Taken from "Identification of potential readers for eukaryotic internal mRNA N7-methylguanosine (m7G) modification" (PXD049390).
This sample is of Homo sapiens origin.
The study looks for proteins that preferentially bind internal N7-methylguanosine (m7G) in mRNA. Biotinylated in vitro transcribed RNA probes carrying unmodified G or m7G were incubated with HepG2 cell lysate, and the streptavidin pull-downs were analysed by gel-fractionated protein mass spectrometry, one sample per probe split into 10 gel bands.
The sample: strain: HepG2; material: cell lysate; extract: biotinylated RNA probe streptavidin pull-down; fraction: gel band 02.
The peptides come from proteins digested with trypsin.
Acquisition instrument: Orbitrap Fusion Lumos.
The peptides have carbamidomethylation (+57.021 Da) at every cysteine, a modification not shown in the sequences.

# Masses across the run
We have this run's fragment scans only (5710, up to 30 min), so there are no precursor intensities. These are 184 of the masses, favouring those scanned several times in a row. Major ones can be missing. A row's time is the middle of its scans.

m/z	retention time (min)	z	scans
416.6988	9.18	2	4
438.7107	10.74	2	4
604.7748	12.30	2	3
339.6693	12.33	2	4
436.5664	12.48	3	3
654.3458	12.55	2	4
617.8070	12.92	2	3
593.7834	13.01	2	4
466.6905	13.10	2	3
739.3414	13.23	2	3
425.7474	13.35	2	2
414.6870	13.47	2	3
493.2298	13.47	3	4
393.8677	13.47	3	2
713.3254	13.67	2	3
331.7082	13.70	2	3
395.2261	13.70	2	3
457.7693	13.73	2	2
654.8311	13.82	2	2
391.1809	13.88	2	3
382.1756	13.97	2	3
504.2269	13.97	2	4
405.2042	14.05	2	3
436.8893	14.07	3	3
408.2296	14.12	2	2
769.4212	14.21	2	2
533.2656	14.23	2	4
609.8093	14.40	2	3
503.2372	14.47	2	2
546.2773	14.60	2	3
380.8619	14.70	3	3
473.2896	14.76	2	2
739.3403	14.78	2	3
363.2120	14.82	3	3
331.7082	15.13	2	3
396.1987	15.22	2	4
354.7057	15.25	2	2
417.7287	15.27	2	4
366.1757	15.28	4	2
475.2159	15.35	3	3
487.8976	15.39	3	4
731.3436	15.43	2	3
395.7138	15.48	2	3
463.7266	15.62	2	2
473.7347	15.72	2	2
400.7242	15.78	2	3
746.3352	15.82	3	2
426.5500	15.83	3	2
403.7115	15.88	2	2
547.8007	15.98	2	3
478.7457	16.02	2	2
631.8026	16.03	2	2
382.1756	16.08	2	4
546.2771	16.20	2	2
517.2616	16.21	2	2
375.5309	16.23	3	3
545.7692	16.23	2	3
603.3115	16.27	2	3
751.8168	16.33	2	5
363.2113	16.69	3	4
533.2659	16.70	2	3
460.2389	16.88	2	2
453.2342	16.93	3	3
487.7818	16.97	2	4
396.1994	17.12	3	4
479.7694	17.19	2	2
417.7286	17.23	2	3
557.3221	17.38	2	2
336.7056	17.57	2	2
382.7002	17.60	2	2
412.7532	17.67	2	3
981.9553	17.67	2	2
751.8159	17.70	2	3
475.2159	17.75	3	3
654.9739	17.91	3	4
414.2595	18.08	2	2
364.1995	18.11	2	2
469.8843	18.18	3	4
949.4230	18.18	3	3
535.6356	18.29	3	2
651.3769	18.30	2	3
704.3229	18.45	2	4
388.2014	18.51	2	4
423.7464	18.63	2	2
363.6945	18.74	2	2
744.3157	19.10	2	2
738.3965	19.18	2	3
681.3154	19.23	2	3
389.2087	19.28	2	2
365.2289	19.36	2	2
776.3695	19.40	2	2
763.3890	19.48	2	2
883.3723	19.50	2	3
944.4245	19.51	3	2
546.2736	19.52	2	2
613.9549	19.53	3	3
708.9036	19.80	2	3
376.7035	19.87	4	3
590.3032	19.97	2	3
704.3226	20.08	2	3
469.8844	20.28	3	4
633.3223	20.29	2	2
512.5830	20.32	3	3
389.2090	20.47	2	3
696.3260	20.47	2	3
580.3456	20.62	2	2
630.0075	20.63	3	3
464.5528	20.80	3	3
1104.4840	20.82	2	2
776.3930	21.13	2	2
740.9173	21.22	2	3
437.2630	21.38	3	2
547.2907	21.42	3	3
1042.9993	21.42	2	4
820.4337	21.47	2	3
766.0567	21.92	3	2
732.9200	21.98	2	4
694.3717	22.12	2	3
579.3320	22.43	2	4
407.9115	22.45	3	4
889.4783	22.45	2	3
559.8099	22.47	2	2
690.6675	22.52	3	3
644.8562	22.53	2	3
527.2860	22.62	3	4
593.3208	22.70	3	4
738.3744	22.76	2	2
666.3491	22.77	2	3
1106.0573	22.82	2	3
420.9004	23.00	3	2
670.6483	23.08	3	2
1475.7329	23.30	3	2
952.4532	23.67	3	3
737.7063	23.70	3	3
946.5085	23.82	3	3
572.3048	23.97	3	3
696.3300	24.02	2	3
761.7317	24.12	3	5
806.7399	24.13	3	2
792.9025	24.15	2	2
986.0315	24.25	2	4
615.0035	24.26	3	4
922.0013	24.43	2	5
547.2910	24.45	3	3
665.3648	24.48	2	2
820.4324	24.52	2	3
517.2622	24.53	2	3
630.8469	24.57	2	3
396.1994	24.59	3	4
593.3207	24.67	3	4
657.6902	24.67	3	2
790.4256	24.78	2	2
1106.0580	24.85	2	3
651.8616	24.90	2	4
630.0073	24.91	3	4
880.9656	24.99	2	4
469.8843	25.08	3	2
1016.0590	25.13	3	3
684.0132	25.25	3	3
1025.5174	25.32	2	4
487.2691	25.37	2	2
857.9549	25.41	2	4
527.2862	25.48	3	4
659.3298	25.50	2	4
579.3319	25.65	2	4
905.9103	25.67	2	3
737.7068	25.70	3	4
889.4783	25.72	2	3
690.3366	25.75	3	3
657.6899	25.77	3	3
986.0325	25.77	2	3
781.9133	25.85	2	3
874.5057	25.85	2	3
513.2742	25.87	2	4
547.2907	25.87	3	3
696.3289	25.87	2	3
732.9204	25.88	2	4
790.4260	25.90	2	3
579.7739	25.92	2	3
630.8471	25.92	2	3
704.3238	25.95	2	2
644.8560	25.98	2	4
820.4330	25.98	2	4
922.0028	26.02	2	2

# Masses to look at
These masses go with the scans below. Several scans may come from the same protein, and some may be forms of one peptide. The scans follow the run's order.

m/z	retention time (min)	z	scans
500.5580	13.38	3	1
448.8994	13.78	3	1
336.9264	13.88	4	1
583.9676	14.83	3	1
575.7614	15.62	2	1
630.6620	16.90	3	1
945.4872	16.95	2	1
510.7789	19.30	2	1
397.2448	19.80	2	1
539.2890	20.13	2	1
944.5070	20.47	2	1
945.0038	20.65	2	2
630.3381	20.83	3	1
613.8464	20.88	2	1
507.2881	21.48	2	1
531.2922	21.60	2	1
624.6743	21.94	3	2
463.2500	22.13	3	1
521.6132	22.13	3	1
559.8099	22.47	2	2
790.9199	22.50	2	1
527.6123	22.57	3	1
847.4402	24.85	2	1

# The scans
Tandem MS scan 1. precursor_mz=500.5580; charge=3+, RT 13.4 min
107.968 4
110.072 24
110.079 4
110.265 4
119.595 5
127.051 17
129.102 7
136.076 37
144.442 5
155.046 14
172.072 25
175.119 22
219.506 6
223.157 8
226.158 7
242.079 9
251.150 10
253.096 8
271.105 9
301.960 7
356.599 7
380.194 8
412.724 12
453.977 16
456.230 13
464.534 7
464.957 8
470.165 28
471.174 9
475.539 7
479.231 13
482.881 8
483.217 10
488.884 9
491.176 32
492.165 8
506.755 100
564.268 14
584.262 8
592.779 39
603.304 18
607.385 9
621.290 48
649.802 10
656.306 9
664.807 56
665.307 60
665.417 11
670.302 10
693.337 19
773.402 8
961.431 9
Peak labels: 136.076 imm(Y), 155.046 b(2)-NH3, 172.072 b(2), 175.119 y(1), 242.079 b(3)-NH3, 470.165 b(6)-H2O, 506.755 y(9)^2, 564.268 y(10)^2, 584.262 y(11)-NH3^2, 592.779 y(11)^2, 621.290 y(12)^2, 664.807 y(13)^2, 665.307 y(13)^2 isotope, 693.337 y(7)
First choice: GNSGGDYRGPSGGYR - 99%
From: ATP-dependent RNA helicase A (DHX9, Q08211)

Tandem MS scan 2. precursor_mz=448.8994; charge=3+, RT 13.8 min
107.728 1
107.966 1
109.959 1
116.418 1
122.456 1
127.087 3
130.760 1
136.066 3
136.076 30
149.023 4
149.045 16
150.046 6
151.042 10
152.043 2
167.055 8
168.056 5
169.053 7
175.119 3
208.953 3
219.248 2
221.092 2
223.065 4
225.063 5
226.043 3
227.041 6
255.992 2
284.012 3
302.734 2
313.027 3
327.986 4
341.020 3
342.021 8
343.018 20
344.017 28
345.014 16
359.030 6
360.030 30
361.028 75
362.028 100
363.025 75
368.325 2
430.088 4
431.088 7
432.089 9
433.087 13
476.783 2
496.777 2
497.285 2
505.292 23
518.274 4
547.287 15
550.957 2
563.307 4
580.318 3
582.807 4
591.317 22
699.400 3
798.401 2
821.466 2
Peak labels: 136.076 imm(Y), 175.119 y(1), 221.092 b(2), 476.783 y(8)^2, 496.777 y(9)-NH3^2, 505.292 y(4), 582.807 y(11)-NH3^2, 591.317 y(11)^2, 699.400 y(6)
First choice: YGDGPRPPKMAR - 90%
From: ATP-dependent RNA helicase A (DHX9, Q08211)

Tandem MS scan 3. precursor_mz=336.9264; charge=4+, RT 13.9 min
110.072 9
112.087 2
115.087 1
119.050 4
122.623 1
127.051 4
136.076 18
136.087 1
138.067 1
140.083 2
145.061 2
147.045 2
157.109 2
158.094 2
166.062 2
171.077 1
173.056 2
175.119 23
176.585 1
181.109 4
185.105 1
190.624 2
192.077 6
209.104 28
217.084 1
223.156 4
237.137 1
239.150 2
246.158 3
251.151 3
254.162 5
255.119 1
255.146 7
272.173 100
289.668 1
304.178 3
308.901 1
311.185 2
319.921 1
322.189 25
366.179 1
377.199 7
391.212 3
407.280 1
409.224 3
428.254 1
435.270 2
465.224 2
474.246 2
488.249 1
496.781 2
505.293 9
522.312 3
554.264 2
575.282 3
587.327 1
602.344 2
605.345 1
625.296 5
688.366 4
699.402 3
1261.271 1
The same neutral mass as scan 2, at another charge and at about the same time. Recurring here: scan 2's y(1), y(4) and y(6).
Peak labels: 112.087 imm(R-NH3), 136.076 imm(Y), 157.109 y(1)-H2O, 158.094 y(1)-NH3, 175.119 y(1), 246.158 y(2), 311.185 GPR internal, 377.199 y(3), 428.254 y(7)^2, 496.781 y(9)-NH3^2, 505.293 y(4), 602.344 y(5), 699.402 y(6)
First choice: YGDGPRPPKMAR - 99%
From: ATP-dependent RNA helicase A (DHX9, Q08211)
Looks chimeric with: LAHISTDPR (3+), giving 272.173 y(2), 322.189 b(3), 435.270 b(4), 488.249 y(4), 575.282 y(5), 688.366 y(6)

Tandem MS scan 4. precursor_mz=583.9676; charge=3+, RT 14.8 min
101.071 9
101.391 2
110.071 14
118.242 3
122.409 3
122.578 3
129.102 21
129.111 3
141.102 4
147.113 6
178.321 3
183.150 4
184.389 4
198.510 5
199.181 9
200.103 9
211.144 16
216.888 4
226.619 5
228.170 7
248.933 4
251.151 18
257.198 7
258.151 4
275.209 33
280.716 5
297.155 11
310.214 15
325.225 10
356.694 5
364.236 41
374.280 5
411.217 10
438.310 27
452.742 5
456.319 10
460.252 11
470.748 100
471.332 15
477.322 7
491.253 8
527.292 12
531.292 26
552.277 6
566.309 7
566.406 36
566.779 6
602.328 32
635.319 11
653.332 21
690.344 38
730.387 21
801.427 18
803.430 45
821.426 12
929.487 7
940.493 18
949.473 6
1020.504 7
Peak labels: 101.071 imm(Q), 297.155 PAQ internal, 356.694 y(7)-H2O^2, 460.252 y(4), 531.292 y(5), 552.277 b(7), 602.328 y(6), 635.319 y(13)^2, 653.332 b(8), 730.387 y(7), 801.427 y(8), 821.426 b(10), 929.487 y(9), 949.473 b(11), 1020.504 b(12)
First choice: SPAGPAATPAQAQAASTPR - 99%
From: Treacle protein (TCOF1, Q13428)

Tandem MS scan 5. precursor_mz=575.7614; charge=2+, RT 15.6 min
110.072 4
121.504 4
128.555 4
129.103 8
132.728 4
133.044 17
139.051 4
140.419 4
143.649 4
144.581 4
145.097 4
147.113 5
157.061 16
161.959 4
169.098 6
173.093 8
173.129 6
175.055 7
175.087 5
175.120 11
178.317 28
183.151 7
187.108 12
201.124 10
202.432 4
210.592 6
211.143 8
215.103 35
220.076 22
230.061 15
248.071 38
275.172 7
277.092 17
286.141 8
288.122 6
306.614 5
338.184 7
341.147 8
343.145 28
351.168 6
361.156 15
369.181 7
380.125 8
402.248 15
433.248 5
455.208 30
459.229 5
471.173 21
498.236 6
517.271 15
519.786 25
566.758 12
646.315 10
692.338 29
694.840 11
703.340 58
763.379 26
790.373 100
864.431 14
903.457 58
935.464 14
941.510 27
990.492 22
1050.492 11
Peak labels: 133.044 a(1), 173.129 SL-CO internal, 175.120 y(1), 201.124 SL internal, 220.076 a(2), 230.061 b(2)-H2O, 248.071 b(2), 343.145 b(3)-H2O, 361.156 b(3), 402.248 y(3), 517.271 y(4), 566.758 p-H2O^2, 646.315 y(5), 703.340 y(6), 790.373 y(7), 903.457 y(8), 990.492 y(9)
First choice: CSLSGEDLNR - 99%
From: Cytosolic carboxypeptidase 1 (AGTPBP1, Q9UPW5) (or a close relative)

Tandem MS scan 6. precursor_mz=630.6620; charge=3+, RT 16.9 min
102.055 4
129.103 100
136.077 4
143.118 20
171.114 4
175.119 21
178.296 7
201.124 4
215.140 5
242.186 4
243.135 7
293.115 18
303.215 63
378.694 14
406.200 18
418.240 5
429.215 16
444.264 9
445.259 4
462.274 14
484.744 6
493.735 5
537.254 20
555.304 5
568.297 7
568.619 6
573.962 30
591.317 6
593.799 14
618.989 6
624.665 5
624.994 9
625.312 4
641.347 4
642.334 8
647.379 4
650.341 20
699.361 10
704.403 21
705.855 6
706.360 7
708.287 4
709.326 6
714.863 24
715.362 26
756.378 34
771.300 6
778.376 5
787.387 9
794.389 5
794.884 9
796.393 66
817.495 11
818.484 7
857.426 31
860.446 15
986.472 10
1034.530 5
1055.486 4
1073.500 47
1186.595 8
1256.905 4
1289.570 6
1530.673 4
Peak labels: 102.055 imm(E), 136.077 imm(Y), 143.118 a(2), 171.114 b(2), 175.119 y(1), 201.124 IS internal, 215.140 EL-CO internal, 242.186 LK internal, 243.135 EL internal, 293.115 YE internal, 303.215 y(2), 378.694 y(7)^2, 406.200 YEL internal, 418.240 y(3), 429.215 y(8)^2, 444.264 b(4)-H2O, 462.274 b(4), 493.735 y(9)^2, 537.254 y(10)^2, 555.304 y(4), 573.962 y(15)^3, 591.317 b(5), 593.799 y(11)^2, 624.665 p-H2O^3, 624.994 p-NH3^3, 625.312 y(5)-NH3, 642.334 y(5), 650.341 y(12)^2, 699.361 y(6), 704.403 b(6), 705.855 y(13)-H2O^2, 706.360 y(13)-H2O^2 isotope, 714.863 y(13)^2, 715.362 y(13)^2 isotope, 756.378 y(7), 787.387 y(14)-H2O^2, 794.389 b(15)^2, 796.393 y(14)^2, 817.495 b(7), 857.426 y(8), 860.446 y(15)^2, 986.472 y(9), 1055.486 y(10)-H2O, 1073.500 y(10), 1186.595 y(11)
First choice: GLKYELISETGGSHDKR - 99%
From: Interleukin enhancer-binding factor 3 (ILF3, Q12906) (or a close relative)

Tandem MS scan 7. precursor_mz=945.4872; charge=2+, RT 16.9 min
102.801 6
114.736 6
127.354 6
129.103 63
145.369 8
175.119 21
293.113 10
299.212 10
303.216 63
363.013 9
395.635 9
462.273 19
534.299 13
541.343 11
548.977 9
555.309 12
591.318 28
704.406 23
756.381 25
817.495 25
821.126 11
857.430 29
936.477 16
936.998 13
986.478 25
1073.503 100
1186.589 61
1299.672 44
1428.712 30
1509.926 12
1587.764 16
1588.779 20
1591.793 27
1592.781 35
The same neutral mass as scan 6, at another charge and at about the same time. Shared peaks include scan 6's y(1), y(2), y(4), y(7), y(8), y(9), y(10) and y(11).
Peak labels: 175.119 y(1), 293.113 YE internal, 299.212 b(3), 303.216 y(2), 462.273 b(4), 534.299 LKYE internal, 555.309 y(4), 591.318 b(5), 704.406 b(6), 756.381 y(7), 817.495 b(7), 857.430 y(8), 936.477 p-H2O^2, 936.998 p-NH3^2, 986.478 y(9), 1073.503 y(10), 1186.589 y(11), 1299.672 y(12), 1428.712 y(13), 1587.764 b(15), 1588.779 b(15) isotope, 1591.793 y(14)
First choice: GLKYELISETGGSHDKR - 99%
From: Interleukin enhancer-binding factor 3 (ILF3, Q12906) (or a close relative)

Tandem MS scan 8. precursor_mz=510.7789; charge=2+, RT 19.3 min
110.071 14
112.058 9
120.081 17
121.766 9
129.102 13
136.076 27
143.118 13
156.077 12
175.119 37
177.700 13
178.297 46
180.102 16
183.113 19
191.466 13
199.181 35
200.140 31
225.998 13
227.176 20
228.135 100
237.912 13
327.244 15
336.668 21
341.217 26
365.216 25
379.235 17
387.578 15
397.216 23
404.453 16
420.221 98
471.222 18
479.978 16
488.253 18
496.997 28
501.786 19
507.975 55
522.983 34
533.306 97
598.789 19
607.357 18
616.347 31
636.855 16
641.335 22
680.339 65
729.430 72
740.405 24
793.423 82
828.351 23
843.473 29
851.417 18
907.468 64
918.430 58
Peak labels: 175.119 y(1), 200.140 a(2), 228.135 b(2), 341.217 b(3), 365.216 y(7)-CH4SO^2, 397.216 y(7)^2, 420.221 y(4), 471.222 b(4)-NH3, 488.253 b(4), 533.306 y(5), 641.335 b(6)-NH3, 680.339 y(6), 729.430 y(7)-CH4SO, 793.423 y(7), 843.473 y(8)-CH4SO, 907.468 y(8)
First choice: INLM[+15.9949]IGSTR - 99%
From: ATP-dependent RNA helicase A (DHX9, Q08211)

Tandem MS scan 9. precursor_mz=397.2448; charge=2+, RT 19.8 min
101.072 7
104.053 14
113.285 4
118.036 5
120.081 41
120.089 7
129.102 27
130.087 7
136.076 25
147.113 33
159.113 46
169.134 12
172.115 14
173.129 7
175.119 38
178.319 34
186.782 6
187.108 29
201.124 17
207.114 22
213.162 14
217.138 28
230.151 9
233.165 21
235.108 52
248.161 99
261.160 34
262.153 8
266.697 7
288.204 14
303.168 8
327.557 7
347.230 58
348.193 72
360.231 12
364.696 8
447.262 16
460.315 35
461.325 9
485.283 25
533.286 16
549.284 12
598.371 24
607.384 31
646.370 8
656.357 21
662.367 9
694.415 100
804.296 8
Peak labels: 120.081 imm(F), 129.102 y(1)-H2O, 130.087 y(1)-NH3, 147.113 y(1), 159.113 a(2), 173.129 VT-CO internal, 187.108 b(2), 201.124 VT internal, 207.114 SF-CO internal, 213.162 LV internal, 230.151 y(2)-H2O, 233.165 FL-CO internal, 235.108 SF internal, 248.161 y(2), 261.160 FL internal, 347.230 y(3), 348.193 SFL internal, 360.231 FLV internal, 447.262 b(4), 460.315 y(4), 607.384 y(5), 694.415 y(6)
First choice: VSFLVTK - 99%
From: Cytosolic carboxypeptidase 1 (AGTPBP1, Q9UPW5)

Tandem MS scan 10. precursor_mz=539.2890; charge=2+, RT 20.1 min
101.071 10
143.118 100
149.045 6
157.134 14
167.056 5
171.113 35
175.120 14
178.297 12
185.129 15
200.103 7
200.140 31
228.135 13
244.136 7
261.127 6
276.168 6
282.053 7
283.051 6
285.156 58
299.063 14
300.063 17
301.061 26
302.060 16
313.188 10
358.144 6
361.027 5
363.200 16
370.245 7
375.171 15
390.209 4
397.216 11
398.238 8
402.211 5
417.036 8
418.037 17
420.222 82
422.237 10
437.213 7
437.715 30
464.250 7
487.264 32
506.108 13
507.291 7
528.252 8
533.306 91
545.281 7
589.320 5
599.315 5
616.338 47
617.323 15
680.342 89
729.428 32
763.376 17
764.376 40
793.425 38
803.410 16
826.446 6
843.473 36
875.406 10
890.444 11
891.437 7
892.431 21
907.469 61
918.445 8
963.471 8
Relative to scan 8, the neutral mass is about 57.02 Da heavier. The peaks in common include that scan's y(1), y(4), y(5), y(6), y(7), y(7)^2 and y(8). Moved by the same mass: that scan's b(2) to 285.156 (b(3) here), b(3) to 398.238 (b(4) here), b(4) to 545.281 (b(5) here).
Peak labels: 143.118 a(2), 171.113 b(2), 175.120 y(1), 200.140 IN-CO internal, 228.135 IN internal, 261.127 LM[+15.9949] internal, 276.168 y(2), 285.156 b(3), 363.200 y(3), 370.245 a(4), 375.171 NLM[+15.9949] internal, 397.216 y(7)^2, 398.238 b(4), 402.211 y(4)-H2O, 420.222 y(4), 507.291 p-CH4SO^2, 528.252 b(5)-NH3, 533.306 y(5), 545.281 b(5), 680.342 y(6), 729.428 y(7)-CH4SO, 793.425 y(7), 843.473 y(8)-CH4SO, 890.444 y(8)-NH3, 907.469 y(8)
First choice: GINLM[+15.9949]IGSTR - 99%
From: ATP-dependent RNA helicase A (DHX9, Q08211)

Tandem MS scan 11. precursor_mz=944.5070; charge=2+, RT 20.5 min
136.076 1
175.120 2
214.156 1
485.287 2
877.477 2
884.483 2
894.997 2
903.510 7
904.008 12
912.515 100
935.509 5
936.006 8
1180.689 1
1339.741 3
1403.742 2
Peak labels: 175.120 y(1), 214.156 a(2), 485.287 b(4), 935.509 p-H2O^2, 936.006 p-NH3^2, 1339.741 y(14)-CH4SO, 1403.742 y(14)
First choice: QISRPSAAGINLM[+15.9949]IGSTR - 60%
From: ATP-dependent RNA helicase A (DHX9, Q08211), if the peptide is right

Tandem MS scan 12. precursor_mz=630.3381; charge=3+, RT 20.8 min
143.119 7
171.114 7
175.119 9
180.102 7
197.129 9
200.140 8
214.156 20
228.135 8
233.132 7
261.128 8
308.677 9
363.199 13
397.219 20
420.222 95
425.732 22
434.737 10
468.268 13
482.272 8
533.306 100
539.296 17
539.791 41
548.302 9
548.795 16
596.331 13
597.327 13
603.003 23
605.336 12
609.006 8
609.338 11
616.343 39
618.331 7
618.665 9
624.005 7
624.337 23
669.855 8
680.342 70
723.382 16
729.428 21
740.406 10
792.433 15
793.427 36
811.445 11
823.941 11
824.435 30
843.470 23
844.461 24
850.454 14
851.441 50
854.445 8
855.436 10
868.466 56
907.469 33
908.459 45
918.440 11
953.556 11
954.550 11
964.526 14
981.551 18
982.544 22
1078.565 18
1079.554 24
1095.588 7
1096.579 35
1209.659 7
Against scan 10, the neutral mass is about 811.43 Da heavier. The peaks in common include scan 10's y(1), y(3), y(4), y(5), y(6), y(7) and y(7)^2. Moved by the same mass: scan 10's b(3) to 1096.579 (b(11) here), b(4) to 1209.659 (b(12) here).
Peak labels: 143.119 GI-CO internal, 171.114 GI internal, 175.119 y(1), 214.156 a(2), 233.132 LM[+15.9949]-CO internal, 261.128 LM[+15.9949] internal, 363.199 y(3), 397.219 y(7)^2, 420.222 y(4), 425.732 b(9)-H2O^2, 434.737 b(9)^2, 482.272 b(10)-H2O^2, 533.306 y(5), 539.791 y(10)^2, 548.795 b(11)^2, 596.331 b(12)-H2O^2, 605.336 b(12)^2, 609.006 p-CH4SO^3, 609.338 p-CH4SO^3 isotope, 616.343 y(6)-CH4SO, 624.337 p-H2O^3, 669.855 b(13)-H2O^2, 680.342 y(6), 723.382 b(7)-NH3, 729.428 y(7)-CH4SO, 740.406 b(7), 792.433 y(16)-CH4SO^2, 793.427 y(7), 811.445 b(8), 824.435 y(16)^2, 844.461 y(8)-CH4SO, 850.454 b(9)-H2O, 851.441 b(9)-NH3, 868.466 b(9), 908.459 y(8), 953.556 a(10), 964.526 b(10)-NH3, 981.551 b(10), 1078.565 y(10), 1079.554 b(11)-NH3, 1096.579 b(11), 1209.659 b(12)
First choice: QISRPSAAGIN[+0.9840]LM[+15.9949]IGSTR - 98%
From: ATP-dependent RNA helicase A (DHX9, Q08211)

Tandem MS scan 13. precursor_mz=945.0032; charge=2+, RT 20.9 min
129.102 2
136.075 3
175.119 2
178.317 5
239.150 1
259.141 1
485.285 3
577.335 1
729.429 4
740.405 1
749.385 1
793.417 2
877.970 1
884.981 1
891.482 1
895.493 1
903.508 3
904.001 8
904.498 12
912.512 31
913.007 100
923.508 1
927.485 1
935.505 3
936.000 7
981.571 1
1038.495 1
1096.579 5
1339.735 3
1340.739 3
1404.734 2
The same neutral mass as scan 12, in a different charge state and at about the same time. The peaks in common include scan 12's b(7), b(11), y(1) and y(7).
Peak labels: 175.119 y(1), 259.141 y(2)-NH3, 485.285 b(4), 729.429 y(7)-CH4SO, 740.405 b(7), 793.417 y(7), 913.007 p-CH4SO^2, 936.000 p-H2O^2, 1096.579 b(11), 1404.734 y(14)
First choice: QISRPSAAGIN[+0.9840]LM[+15.9949]IGSTR - 60%
From: ATP-dependent RNA helicase A (DHX9, Q08211), if the peptide is right

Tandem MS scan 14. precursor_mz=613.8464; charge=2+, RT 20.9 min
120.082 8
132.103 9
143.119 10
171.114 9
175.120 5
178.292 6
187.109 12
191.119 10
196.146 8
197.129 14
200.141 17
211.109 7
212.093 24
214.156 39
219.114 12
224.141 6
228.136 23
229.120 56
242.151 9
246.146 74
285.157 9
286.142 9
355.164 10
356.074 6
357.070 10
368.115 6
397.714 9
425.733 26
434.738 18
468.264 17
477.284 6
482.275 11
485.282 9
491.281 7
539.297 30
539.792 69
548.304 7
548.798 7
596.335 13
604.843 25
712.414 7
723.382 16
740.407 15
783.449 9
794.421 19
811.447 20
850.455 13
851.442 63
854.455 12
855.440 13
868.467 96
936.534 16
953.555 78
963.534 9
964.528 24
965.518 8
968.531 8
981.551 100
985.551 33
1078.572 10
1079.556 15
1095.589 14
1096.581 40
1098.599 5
Compared with scan 12, this peptide measures about 662.31 Da lighter. The peaks in common include scan 12's b(7), b(8), b(9), b(9)^2 and b(10). Shifted by that mass: scan 12's y(8) to 246.146 (y(2) here).
Peak labels: 132.103 y(1), 143.119 GI-CO internal, 171.114 GI internal, 214.156 a(2), 224.141 b(2)-H2O, 228.136 y(2)-H2O, 229.120 y(2)-NH3, 242.151 b(2), 246.146 y(2), 285.157 GIN internal, 397.714 b(8)-NH3^2, 425.733 b(9)-H2O^2, 434.738 b(9)^2, 468.264 b(4)-NH3, 482.275 b(10)-H2O^2, 485.282 b(4), 491.281 b(10)^2, 539.297 b(11)-H2O^2, 539.792 b(11)-NH3^2, 548.304 b(11)^2, 604.843 p-H2O^2, 712.414 a(7), 723.382 b(7)-NH3, 740.407 b(7), 783.449 a(8), 794.421 b(8)-NH3, 811.447 b(8), 850.455 b(9)-H2O, 851.442 b(9)-NH3, 868.467 b(9), 953.555 a(10), 963.534 b(10)-H2O, 964.528 b(10)-NH3, 968.531 y(10)-NH3, 981.551 b(10), 985.551 y(10), 1078.572 b(11)-NH3, 1095.589 b(11)
First choice: QISRPSAAGINL - 99%
From: ATP-dependent RNA helicase A (DHX9, Q08211)

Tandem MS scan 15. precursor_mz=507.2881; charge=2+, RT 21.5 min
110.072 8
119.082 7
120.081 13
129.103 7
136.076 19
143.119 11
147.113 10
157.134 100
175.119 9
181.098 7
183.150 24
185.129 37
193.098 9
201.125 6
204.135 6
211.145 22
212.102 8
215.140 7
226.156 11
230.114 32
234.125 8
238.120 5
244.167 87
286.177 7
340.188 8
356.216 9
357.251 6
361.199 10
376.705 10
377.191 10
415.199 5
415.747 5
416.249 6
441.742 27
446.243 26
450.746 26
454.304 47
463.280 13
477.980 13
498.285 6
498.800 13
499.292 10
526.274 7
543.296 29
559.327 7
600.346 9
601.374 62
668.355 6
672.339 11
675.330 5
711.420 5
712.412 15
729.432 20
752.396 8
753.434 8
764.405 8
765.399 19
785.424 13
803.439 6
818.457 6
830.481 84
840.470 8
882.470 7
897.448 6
Peak labels: none made
First choice: not identified

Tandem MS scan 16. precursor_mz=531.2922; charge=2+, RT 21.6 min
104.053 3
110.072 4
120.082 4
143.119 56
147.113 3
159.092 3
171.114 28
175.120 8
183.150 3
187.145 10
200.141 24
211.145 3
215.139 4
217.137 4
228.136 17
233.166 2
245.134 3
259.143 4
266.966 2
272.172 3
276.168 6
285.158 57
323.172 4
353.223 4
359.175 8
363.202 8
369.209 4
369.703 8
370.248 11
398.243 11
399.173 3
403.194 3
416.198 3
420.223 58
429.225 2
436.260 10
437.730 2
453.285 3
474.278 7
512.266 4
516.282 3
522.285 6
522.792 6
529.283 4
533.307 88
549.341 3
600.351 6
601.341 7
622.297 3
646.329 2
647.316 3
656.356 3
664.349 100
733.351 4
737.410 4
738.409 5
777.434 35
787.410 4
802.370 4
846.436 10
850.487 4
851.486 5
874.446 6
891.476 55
Against scan 10, the neutral mass is about 15.99 Da lighter. The peaks in common include scan 10's b(2), b(3), b(4), y(1), y(2), y(3), y(4) and y(5). Moved by the same mass: that scan's b(5) to 529.283, y(6) to 664.349, y(7) to 777.434, y(8) to 891.476.
Peak labels: 104.053 imm(M), 143.119 a(2), 171.114 b(2), 175.120 y(1), 200.141 IN-CO internal, 217.137 LM-CO internal, 228.136 IN internal, 245.134 LM internal, 259.143 y(2)-NH3, 276.168 y(2), 285.158 b(3), 359.175 NLM internal, 363.202 y(3), 370.248 a(4), 398.243 b(4), 403.194 y(4)-NH3, 420.223 y(4), 437.730 y(8)-NH3^2, 516.282 y(5)-NH3, 522.285 p-H2O^2, 522.792 p-H2O^2 isotope, 529.283 b(5), 533.307 y(5), 647.316 y(6)-NH3, 664.349 y(6), 777.434 y(7), 874.446 y(8)-NH3, 891.476 y(8)
First choice: GINLMIGSTR - 99%
From: ATP-dependent RNA helicase A (DHX9, Q08211)

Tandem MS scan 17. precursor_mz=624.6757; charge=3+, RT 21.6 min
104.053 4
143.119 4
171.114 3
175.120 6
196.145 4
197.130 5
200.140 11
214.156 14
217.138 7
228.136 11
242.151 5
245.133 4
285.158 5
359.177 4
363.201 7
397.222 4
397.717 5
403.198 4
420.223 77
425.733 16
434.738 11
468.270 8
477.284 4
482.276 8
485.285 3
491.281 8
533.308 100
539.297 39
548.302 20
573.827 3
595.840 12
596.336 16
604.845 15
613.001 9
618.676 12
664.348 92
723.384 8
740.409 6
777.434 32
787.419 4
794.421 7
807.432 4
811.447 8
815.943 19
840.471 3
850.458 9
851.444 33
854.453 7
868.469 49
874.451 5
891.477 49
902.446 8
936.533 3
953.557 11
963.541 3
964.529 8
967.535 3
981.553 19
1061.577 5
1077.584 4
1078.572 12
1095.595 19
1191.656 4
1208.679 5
Compared with scan 14, this peptide measures about 645.33 Da heavier. Recurring here: that scan's b(7), b(8), b(9), b(9)^2, b(10), b(10)^2, b(11) and b(11)^2. Moved by the same mass: scan 14's y(1) to 777.434 (y(7) here), y(2) to 891.477 (y(8) here).
Peak labels: 104.053 imm(M), 143.119 GI-CO internal, 171.114 GI internal, 175.120 y(1), 200.140 IN-CO internal, 214.156 a(2), 217.138 LM-CO internal, 228.136 IN internal, 242.151 b(2), 245.133 LM internal, 285.158 GIN internal, 359.177 NLM internal, 363.201 y(3), 397.222 b(8)-H2O^2, 397.717 b(8)-NH3^2, 403.198 y(4)-NH3, 420.223 y(4), 425.733 b(9)-H2O^2, 434.738 b(9)^2, 482.276 b(10)-H2O^2, 485.285 b(4), 491.281 b(10)^2, 533.308 y(5), 539.297 b(11)-H2O^2, 548.302 b(11)^2, 595.840 b(12)-H2O^2, 596.336 b(12)-NH3^2, 604.845 b(12)^2, 618.676 p-H2O^3, 664.348 y(6), 723.384 b(7)-NH3, 740.409 b(7), 777.434 y(7), 794.421 b(8)-NH3, 807.432 y(16)-NH3^2, 811.447 b(8), 815.943 y(16)^2, 840.471 a(9), 850.458 b(9)-H2O, 851.444 b(9)-NH3, 868.469 b(9), 874.451 y(8)-NH3, 891.477 y(8), 953.557 a(10), 963.541 b(10)-H2O, 964.529 b(10)-NH3, 981.553 b(10), 1061.577 y(10), 1077.584 b(11)-H2O, 1078.572 b(11)-NH3, 1095.595 b(11), 1191.656 b(12)-NH3, 1208.679 b(12)
First choice: QISRPSAAGINLMIGSTR - 99%
From: ATP-dependent RNA helicase A (DHX9, Q08211)

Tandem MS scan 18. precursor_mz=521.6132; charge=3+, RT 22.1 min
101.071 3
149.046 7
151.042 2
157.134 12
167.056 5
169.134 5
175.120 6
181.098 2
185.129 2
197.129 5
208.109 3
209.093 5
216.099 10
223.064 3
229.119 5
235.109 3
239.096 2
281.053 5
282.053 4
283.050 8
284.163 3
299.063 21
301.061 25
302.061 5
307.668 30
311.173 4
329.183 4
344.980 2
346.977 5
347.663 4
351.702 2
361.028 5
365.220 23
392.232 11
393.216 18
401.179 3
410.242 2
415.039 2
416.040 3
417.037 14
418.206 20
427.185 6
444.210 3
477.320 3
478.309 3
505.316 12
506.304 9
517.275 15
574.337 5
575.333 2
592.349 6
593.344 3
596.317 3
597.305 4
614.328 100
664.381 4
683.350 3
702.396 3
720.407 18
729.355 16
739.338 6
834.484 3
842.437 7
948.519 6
Peak labels: 101.071 imm(Q), 157.134 AI-CO internal, 169.134 PV-CO internal, 175.120 y(1), 181.098 a(2), 185.129 AI internal, 197.129 PV internal, 209.093 b(2), 216.099 SQ internal, 229.119 LD internal, 307.668 y(5)^2, 311.173 PVN internal, 329.183 ISQ internal, 365.220 a(4), 393.216 b(4), 401.179 y(3)-NH3, 418.206 y(3), 444.210 SQLD internal, 506.304 b(5), 517.275 y(4), 596.317 y(5)-H2O, 597.305 y(5)-NH3, 614.328 y(5), 729.355 y(6), 842.437 y(7)
First choice: [-17.0265]-QPAIISQLDPVNER - 90%
From: ATP-dependent RNA helicase A (DHX9, Q08211)

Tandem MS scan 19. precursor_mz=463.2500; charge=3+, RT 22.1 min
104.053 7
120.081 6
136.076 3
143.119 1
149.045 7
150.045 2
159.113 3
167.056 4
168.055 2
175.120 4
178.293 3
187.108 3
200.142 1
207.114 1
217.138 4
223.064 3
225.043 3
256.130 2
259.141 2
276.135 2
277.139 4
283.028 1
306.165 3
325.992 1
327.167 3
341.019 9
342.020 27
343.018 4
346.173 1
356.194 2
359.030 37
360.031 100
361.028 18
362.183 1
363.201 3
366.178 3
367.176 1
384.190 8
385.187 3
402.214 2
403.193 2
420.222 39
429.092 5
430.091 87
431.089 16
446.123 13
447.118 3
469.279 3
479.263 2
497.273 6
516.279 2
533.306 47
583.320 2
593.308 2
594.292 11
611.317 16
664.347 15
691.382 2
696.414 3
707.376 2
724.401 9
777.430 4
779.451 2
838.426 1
Compared with scan 16, the neutral mass is about 326.16 Da heavier. The peaks in common include that scan's y(1), y(3), y(4), y(5), y(6) and y(7). Moved by the same mass: scan 16's b(2) to 497.273 (b(6) here), b(3) to 611.317 (b(7) here), b(4) to 724.401 (b(8) here).
Peak labels: 104.053 imm(M), 175.120 y(1), 256.130 b(3), 259.141 y(2)-NH3, 327.167 b(4), 346.173 y(3)-NH3, 356.194 a(5), 363.201 y(3), 366.178 b(5)-H2O, 384.190 b(5), 402.214 y(4)-H2O, 403.193 y(4)-NH3, 420.222 y(4), 469.279 a(6), 479.263 b(6)-H2O, 497.273 b(6), 516.279 y(5)-NH3, 533.306 y(5), 583.320 a(7), 593.308 b(7)-H2O, 594.292 b(7)-NH3, 611.317 b(7), 664.347 y(6), 707.376 b(8)-NH3, 724.401 b(8), 777.430 y(7)
First choice: PSAAGINLMIGSTR - 99%
From: ATP-dependent RNA helicase A (DHX9, Q08211)

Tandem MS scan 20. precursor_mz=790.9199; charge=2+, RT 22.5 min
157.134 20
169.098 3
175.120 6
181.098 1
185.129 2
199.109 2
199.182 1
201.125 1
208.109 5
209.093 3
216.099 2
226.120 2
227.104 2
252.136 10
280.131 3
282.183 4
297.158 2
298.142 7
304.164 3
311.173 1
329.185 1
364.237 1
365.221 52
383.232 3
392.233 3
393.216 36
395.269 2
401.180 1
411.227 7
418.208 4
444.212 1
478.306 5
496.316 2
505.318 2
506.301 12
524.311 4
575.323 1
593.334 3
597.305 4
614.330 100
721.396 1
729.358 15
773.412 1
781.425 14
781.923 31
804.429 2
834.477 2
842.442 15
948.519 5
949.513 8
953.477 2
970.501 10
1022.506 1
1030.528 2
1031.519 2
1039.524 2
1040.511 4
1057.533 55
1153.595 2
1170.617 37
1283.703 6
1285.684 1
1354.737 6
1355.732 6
Compared with scan 18, the neutral mass is about 18.01 Da heavier. The peaks in common include that scan's y(1), y(3), y(5), y(6) and y(7). Shifted by that mass: that scan's b(2) to 227.104, b(4) to 411.227, b(5) to 524.311.
Peak labels: 157.134 AI-CO internal, 169.098 PA internal, 175.120 y(1), 185.129 AI internal, 199.109 a(2), 201.125 IS internal, 209.093 b(2)-H2O, 216.099 SQ internal, 227.104 b(2), 280.131 b(3)-H2O, 282.183 PAI internal, 298.142 b(3), 304.164 y(2), 311.173 PVN internal, 329.185 ISQ internal, 383.232 a(4), 393.216 b(4)-H2O, 395.269 PAII internal, 401.180 y(3)-NH3, 411.227 b(4), 418.208 y(3), 444.212 SQLD internal, 496.316 a(5), 506.301 b(5)-H2O, 524.311 b(5), 593.334 b(6)-H2O, 597.305 y(5)-NH3, 614.330 y(5), 721.396 b(7)-H2O, 729.358 y(6), 781.923 p-H2O^2, 834.477 b(8)-H2O, 842.442 y(7), 949.513 b(9)-H2O, 953.477 y(8)-NH3, 970.501 y(8), 1039.524 y(9)-H2O, 1040.511 y(9)-NH3, 1057.533 y(9), 1153.595 y(10)-NH3, 1170.617 y(10), 1283.703 y(11), 1354.737 y(12), 1355.732 y(12) isotope
First choice: Q[+0.9840]PAIISQLDPVNER - 85%; alternatively QPAIISQLDPVNER with an M+1 precursor - 15%
A deamidated peptide is hard to tell from a heavier isotope of the unmodified one.
From: ATP-dependent RNA helicase A (DHX9, Q08211)

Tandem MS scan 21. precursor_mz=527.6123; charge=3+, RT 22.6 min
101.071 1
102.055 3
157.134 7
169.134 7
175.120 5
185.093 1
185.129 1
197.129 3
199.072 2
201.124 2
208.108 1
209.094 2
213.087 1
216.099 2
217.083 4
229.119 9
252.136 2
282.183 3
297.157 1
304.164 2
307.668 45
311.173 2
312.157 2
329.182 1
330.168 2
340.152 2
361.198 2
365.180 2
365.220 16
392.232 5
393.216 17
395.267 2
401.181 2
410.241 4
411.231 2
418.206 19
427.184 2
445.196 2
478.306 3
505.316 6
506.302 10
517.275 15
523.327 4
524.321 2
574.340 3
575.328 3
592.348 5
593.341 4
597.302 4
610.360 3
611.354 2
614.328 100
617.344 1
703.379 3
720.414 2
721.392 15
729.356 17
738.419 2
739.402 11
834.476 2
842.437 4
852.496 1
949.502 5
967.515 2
The same neutral mass as scan 20, at another charge and at about the same time. A modification may sit on another residue here, which would move the fragments between the two sites. Shared peaks include scan 20's y(1), y(2), y(3), y(5), y(6) and y(7).
Peak labels: 101.071 a(1), 102.055 imm(E), 157.134 AI-CO internal, 169.134 PV-CO internal, 175.120 y(1), 185.093 DP-CO internal, 185.129 AI internal, 197.129 PV internal, 199.072 SQ[+0.9840]-H2O internal, 201.124 IS internal, 208.108 b(2)-H2O, 209.094 b(2)-NH3, 213.087 DP internal, 217.083 SQ[+0.9840] internal, 229.119 LD internal, 282.183 PAI internal, 297.157 b(3), 304.164 y(2), 307.668 y(5)^2, 311.173 PVN internal, 312.157 DPV internal, 330.168 ISQ[+0.9840] internal, 365.180 y(6)^2, 392.232 b(4)-H2O, 393.216 b(4)-NH3, 395.267 PAII internal, 401.181 y(3)-NH3, 410.241 b(4), 418.206 y(3), 445.196 SQ[+0.9840]LD internal, 505.316 b(5)-H2O, 506.302 b(5)-NH3, 517.275 y(4), 523.327 b(5), 592.348 b(6)-H2O, 597.302 y(5)-NH3, 610.360 b(6), 614.328 y(5), 721.392 b(7)-H2O, 729.356 y(6), 739.402 b(7), 834.476 b(8)-H2O, 842.437 y(7), 949.502 b(9)-H2O, 967.515 b(9)
First choice: QPAIISQ[+0.9840]LDPVNER - 98%
From: ATP-dependent RNA helicase A (DHX9, Q08211)

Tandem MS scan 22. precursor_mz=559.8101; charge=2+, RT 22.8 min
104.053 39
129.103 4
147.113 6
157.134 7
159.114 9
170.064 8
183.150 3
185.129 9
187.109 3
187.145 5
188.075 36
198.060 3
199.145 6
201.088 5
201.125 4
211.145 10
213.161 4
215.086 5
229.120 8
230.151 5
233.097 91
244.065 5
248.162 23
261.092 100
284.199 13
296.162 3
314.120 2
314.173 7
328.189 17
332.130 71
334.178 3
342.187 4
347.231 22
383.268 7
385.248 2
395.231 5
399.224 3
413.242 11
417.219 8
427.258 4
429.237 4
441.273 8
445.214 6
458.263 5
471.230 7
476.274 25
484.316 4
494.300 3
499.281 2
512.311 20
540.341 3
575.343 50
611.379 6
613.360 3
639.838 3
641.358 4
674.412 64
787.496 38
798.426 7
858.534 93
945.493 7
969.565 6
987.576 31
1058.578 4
Peak labels: 104.053 imm(M), 129.103 y(1)-H2O, 147.113 y(1), 157.134 AL-CO internal, 185.129 AL internal, 199.145 VV internal, 201.088 EA internal, 201.125 VT internal, 213.161 LV internal, 229.120 VE internal, 230.151 y(2)-H2O, 233.097 a(2), 248.162 y(2), 261.092 b(2), 284.199 ALV internal, 296.162 EAL-H2O internal, 314.120 b(3)-H2O, 314.173 EAL internal, 328.189 VVE internal, 332.130 b(3), 347.231 y(3), 383.268 ALVV internal, 385.248 y(7)-H2O^2, 413.242 EALV internal, 417.219 a(4), 427.258 VVEV internal, 429.237 VEVT internal, 441.273 LVVE internal, 445.214 b(4), 458.263 y(4)-H2O, 476.274 y(4), 575.343 y(5), 674.412 y(6), 787.496 y(7), 858.534 y(8), 969.565 y(9)-H2O, 987.576 y(9)
First choice: MEALVVEVTK - 99%
From: ATP-dependent RNA helicase A (DHX9, Q08211)

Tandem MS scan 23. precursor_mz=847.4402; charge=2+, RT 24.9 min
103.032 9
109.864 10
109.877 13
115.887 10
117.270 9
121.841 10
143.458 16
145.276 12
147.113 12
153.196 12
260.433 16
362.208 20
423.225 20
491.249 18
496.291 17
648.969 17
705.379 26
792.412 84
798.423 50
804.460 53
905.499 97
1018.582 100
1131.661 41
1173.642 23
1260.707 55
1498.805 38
Peak labels: 147.113 y(1), 362.208 y(3), 491.249 y(4), 705.379 y(6), 792.412 y(7), 905.499 y(8), 1018.582 y(9), 1131.661 y(10), 1260.707 y(11)
First choice: GSTGMEILLSTLENTK - 99%
From: Cytosolic carboxypeptidase 1 (AGTPBP1, Q9UPW5)

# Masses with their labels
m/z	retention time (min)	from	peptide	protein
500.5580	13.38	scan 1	GNSGGDYRGPSGGYR	DHX9
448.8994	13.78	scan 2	YGDGPRPPKMAR	DHX9
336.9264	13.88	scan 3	YGDGPRPPKMAR	DHX9
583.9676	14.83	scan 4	SPAGPAATPAQAQAASTPR	TCOF1
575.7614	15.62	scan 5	CSLSGEDLNR	AGTPBP1 (or a close relative)
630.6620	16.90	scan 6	GLKYELISETGGSHDKR	ILF3 (or a close relative)
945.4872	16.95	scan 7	GLKYELISETGGSHDKR	ILF3 (or a close relative)
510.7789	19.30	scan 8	INLM[+15.9949]IGSTR	DHX9
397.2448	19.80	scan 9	VSFLVTK	AGTPBP1
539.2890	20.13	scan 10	GINLM[+15.9949]IGSTR	DHX9
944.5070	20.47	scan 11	QISRPSAAGINLM[+15.9949]IGSTR (uncertain)	DHX9, if the peptide is right
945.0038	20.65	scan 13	QISRPSAAGIN[+0.9840]LM[+15.9949]IGSTR (uncertain)	DHX9, if the peptide is right
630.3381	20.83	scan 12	QISRPSAAGIN[+0.9840]LM[+15.9949]IGSTR	DHX9
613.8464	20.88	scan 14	QISRPSAAGINL	DHX9
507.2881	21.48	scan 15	unlabelled	-
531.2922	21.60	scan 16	GINLMIGSTR	DHX9
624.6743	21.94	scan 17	QISRPSAAGINLMIGSTR	DHX9
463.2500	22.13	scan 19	PSAAGINLMIGSTR	DHX9
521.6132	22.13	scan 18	[-17.0265]-QPAIISQLDPVNER	DHX9
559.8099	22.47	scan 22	MEALVVEVTK	DHX9
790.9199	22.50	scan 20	Q[+0.9840]PAIISQLDPVNER	DHX9
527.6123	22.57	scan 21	QPAIISQ[+0.9840]LDPVNER	DHX9
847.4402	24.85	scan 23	GSTGMEILLSTLENTK	AGTPBP1

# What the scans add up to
- Scans 1, 2, 3, 8, 10, 12, 14, 16, 17, 18, 19, 20, 21 and 22: 9 peptides of ATP-dependent RNA helicase A (DHX9, Q08211). These scans cover residues 1107-1130, 1137-1166 and 1228-1242 of its 1270 residues. Scans 11 and 13 may belong here too.
- Scans 5, 9 and 23: 3 peptides of Cytosolic carboxypeptidase 1 (AGTPBP1, Q9UPW5). These scans cover residues 63-78, 102-108 and 971-980 of its 1226 residues. 1 of the peptides could also come from a close relative.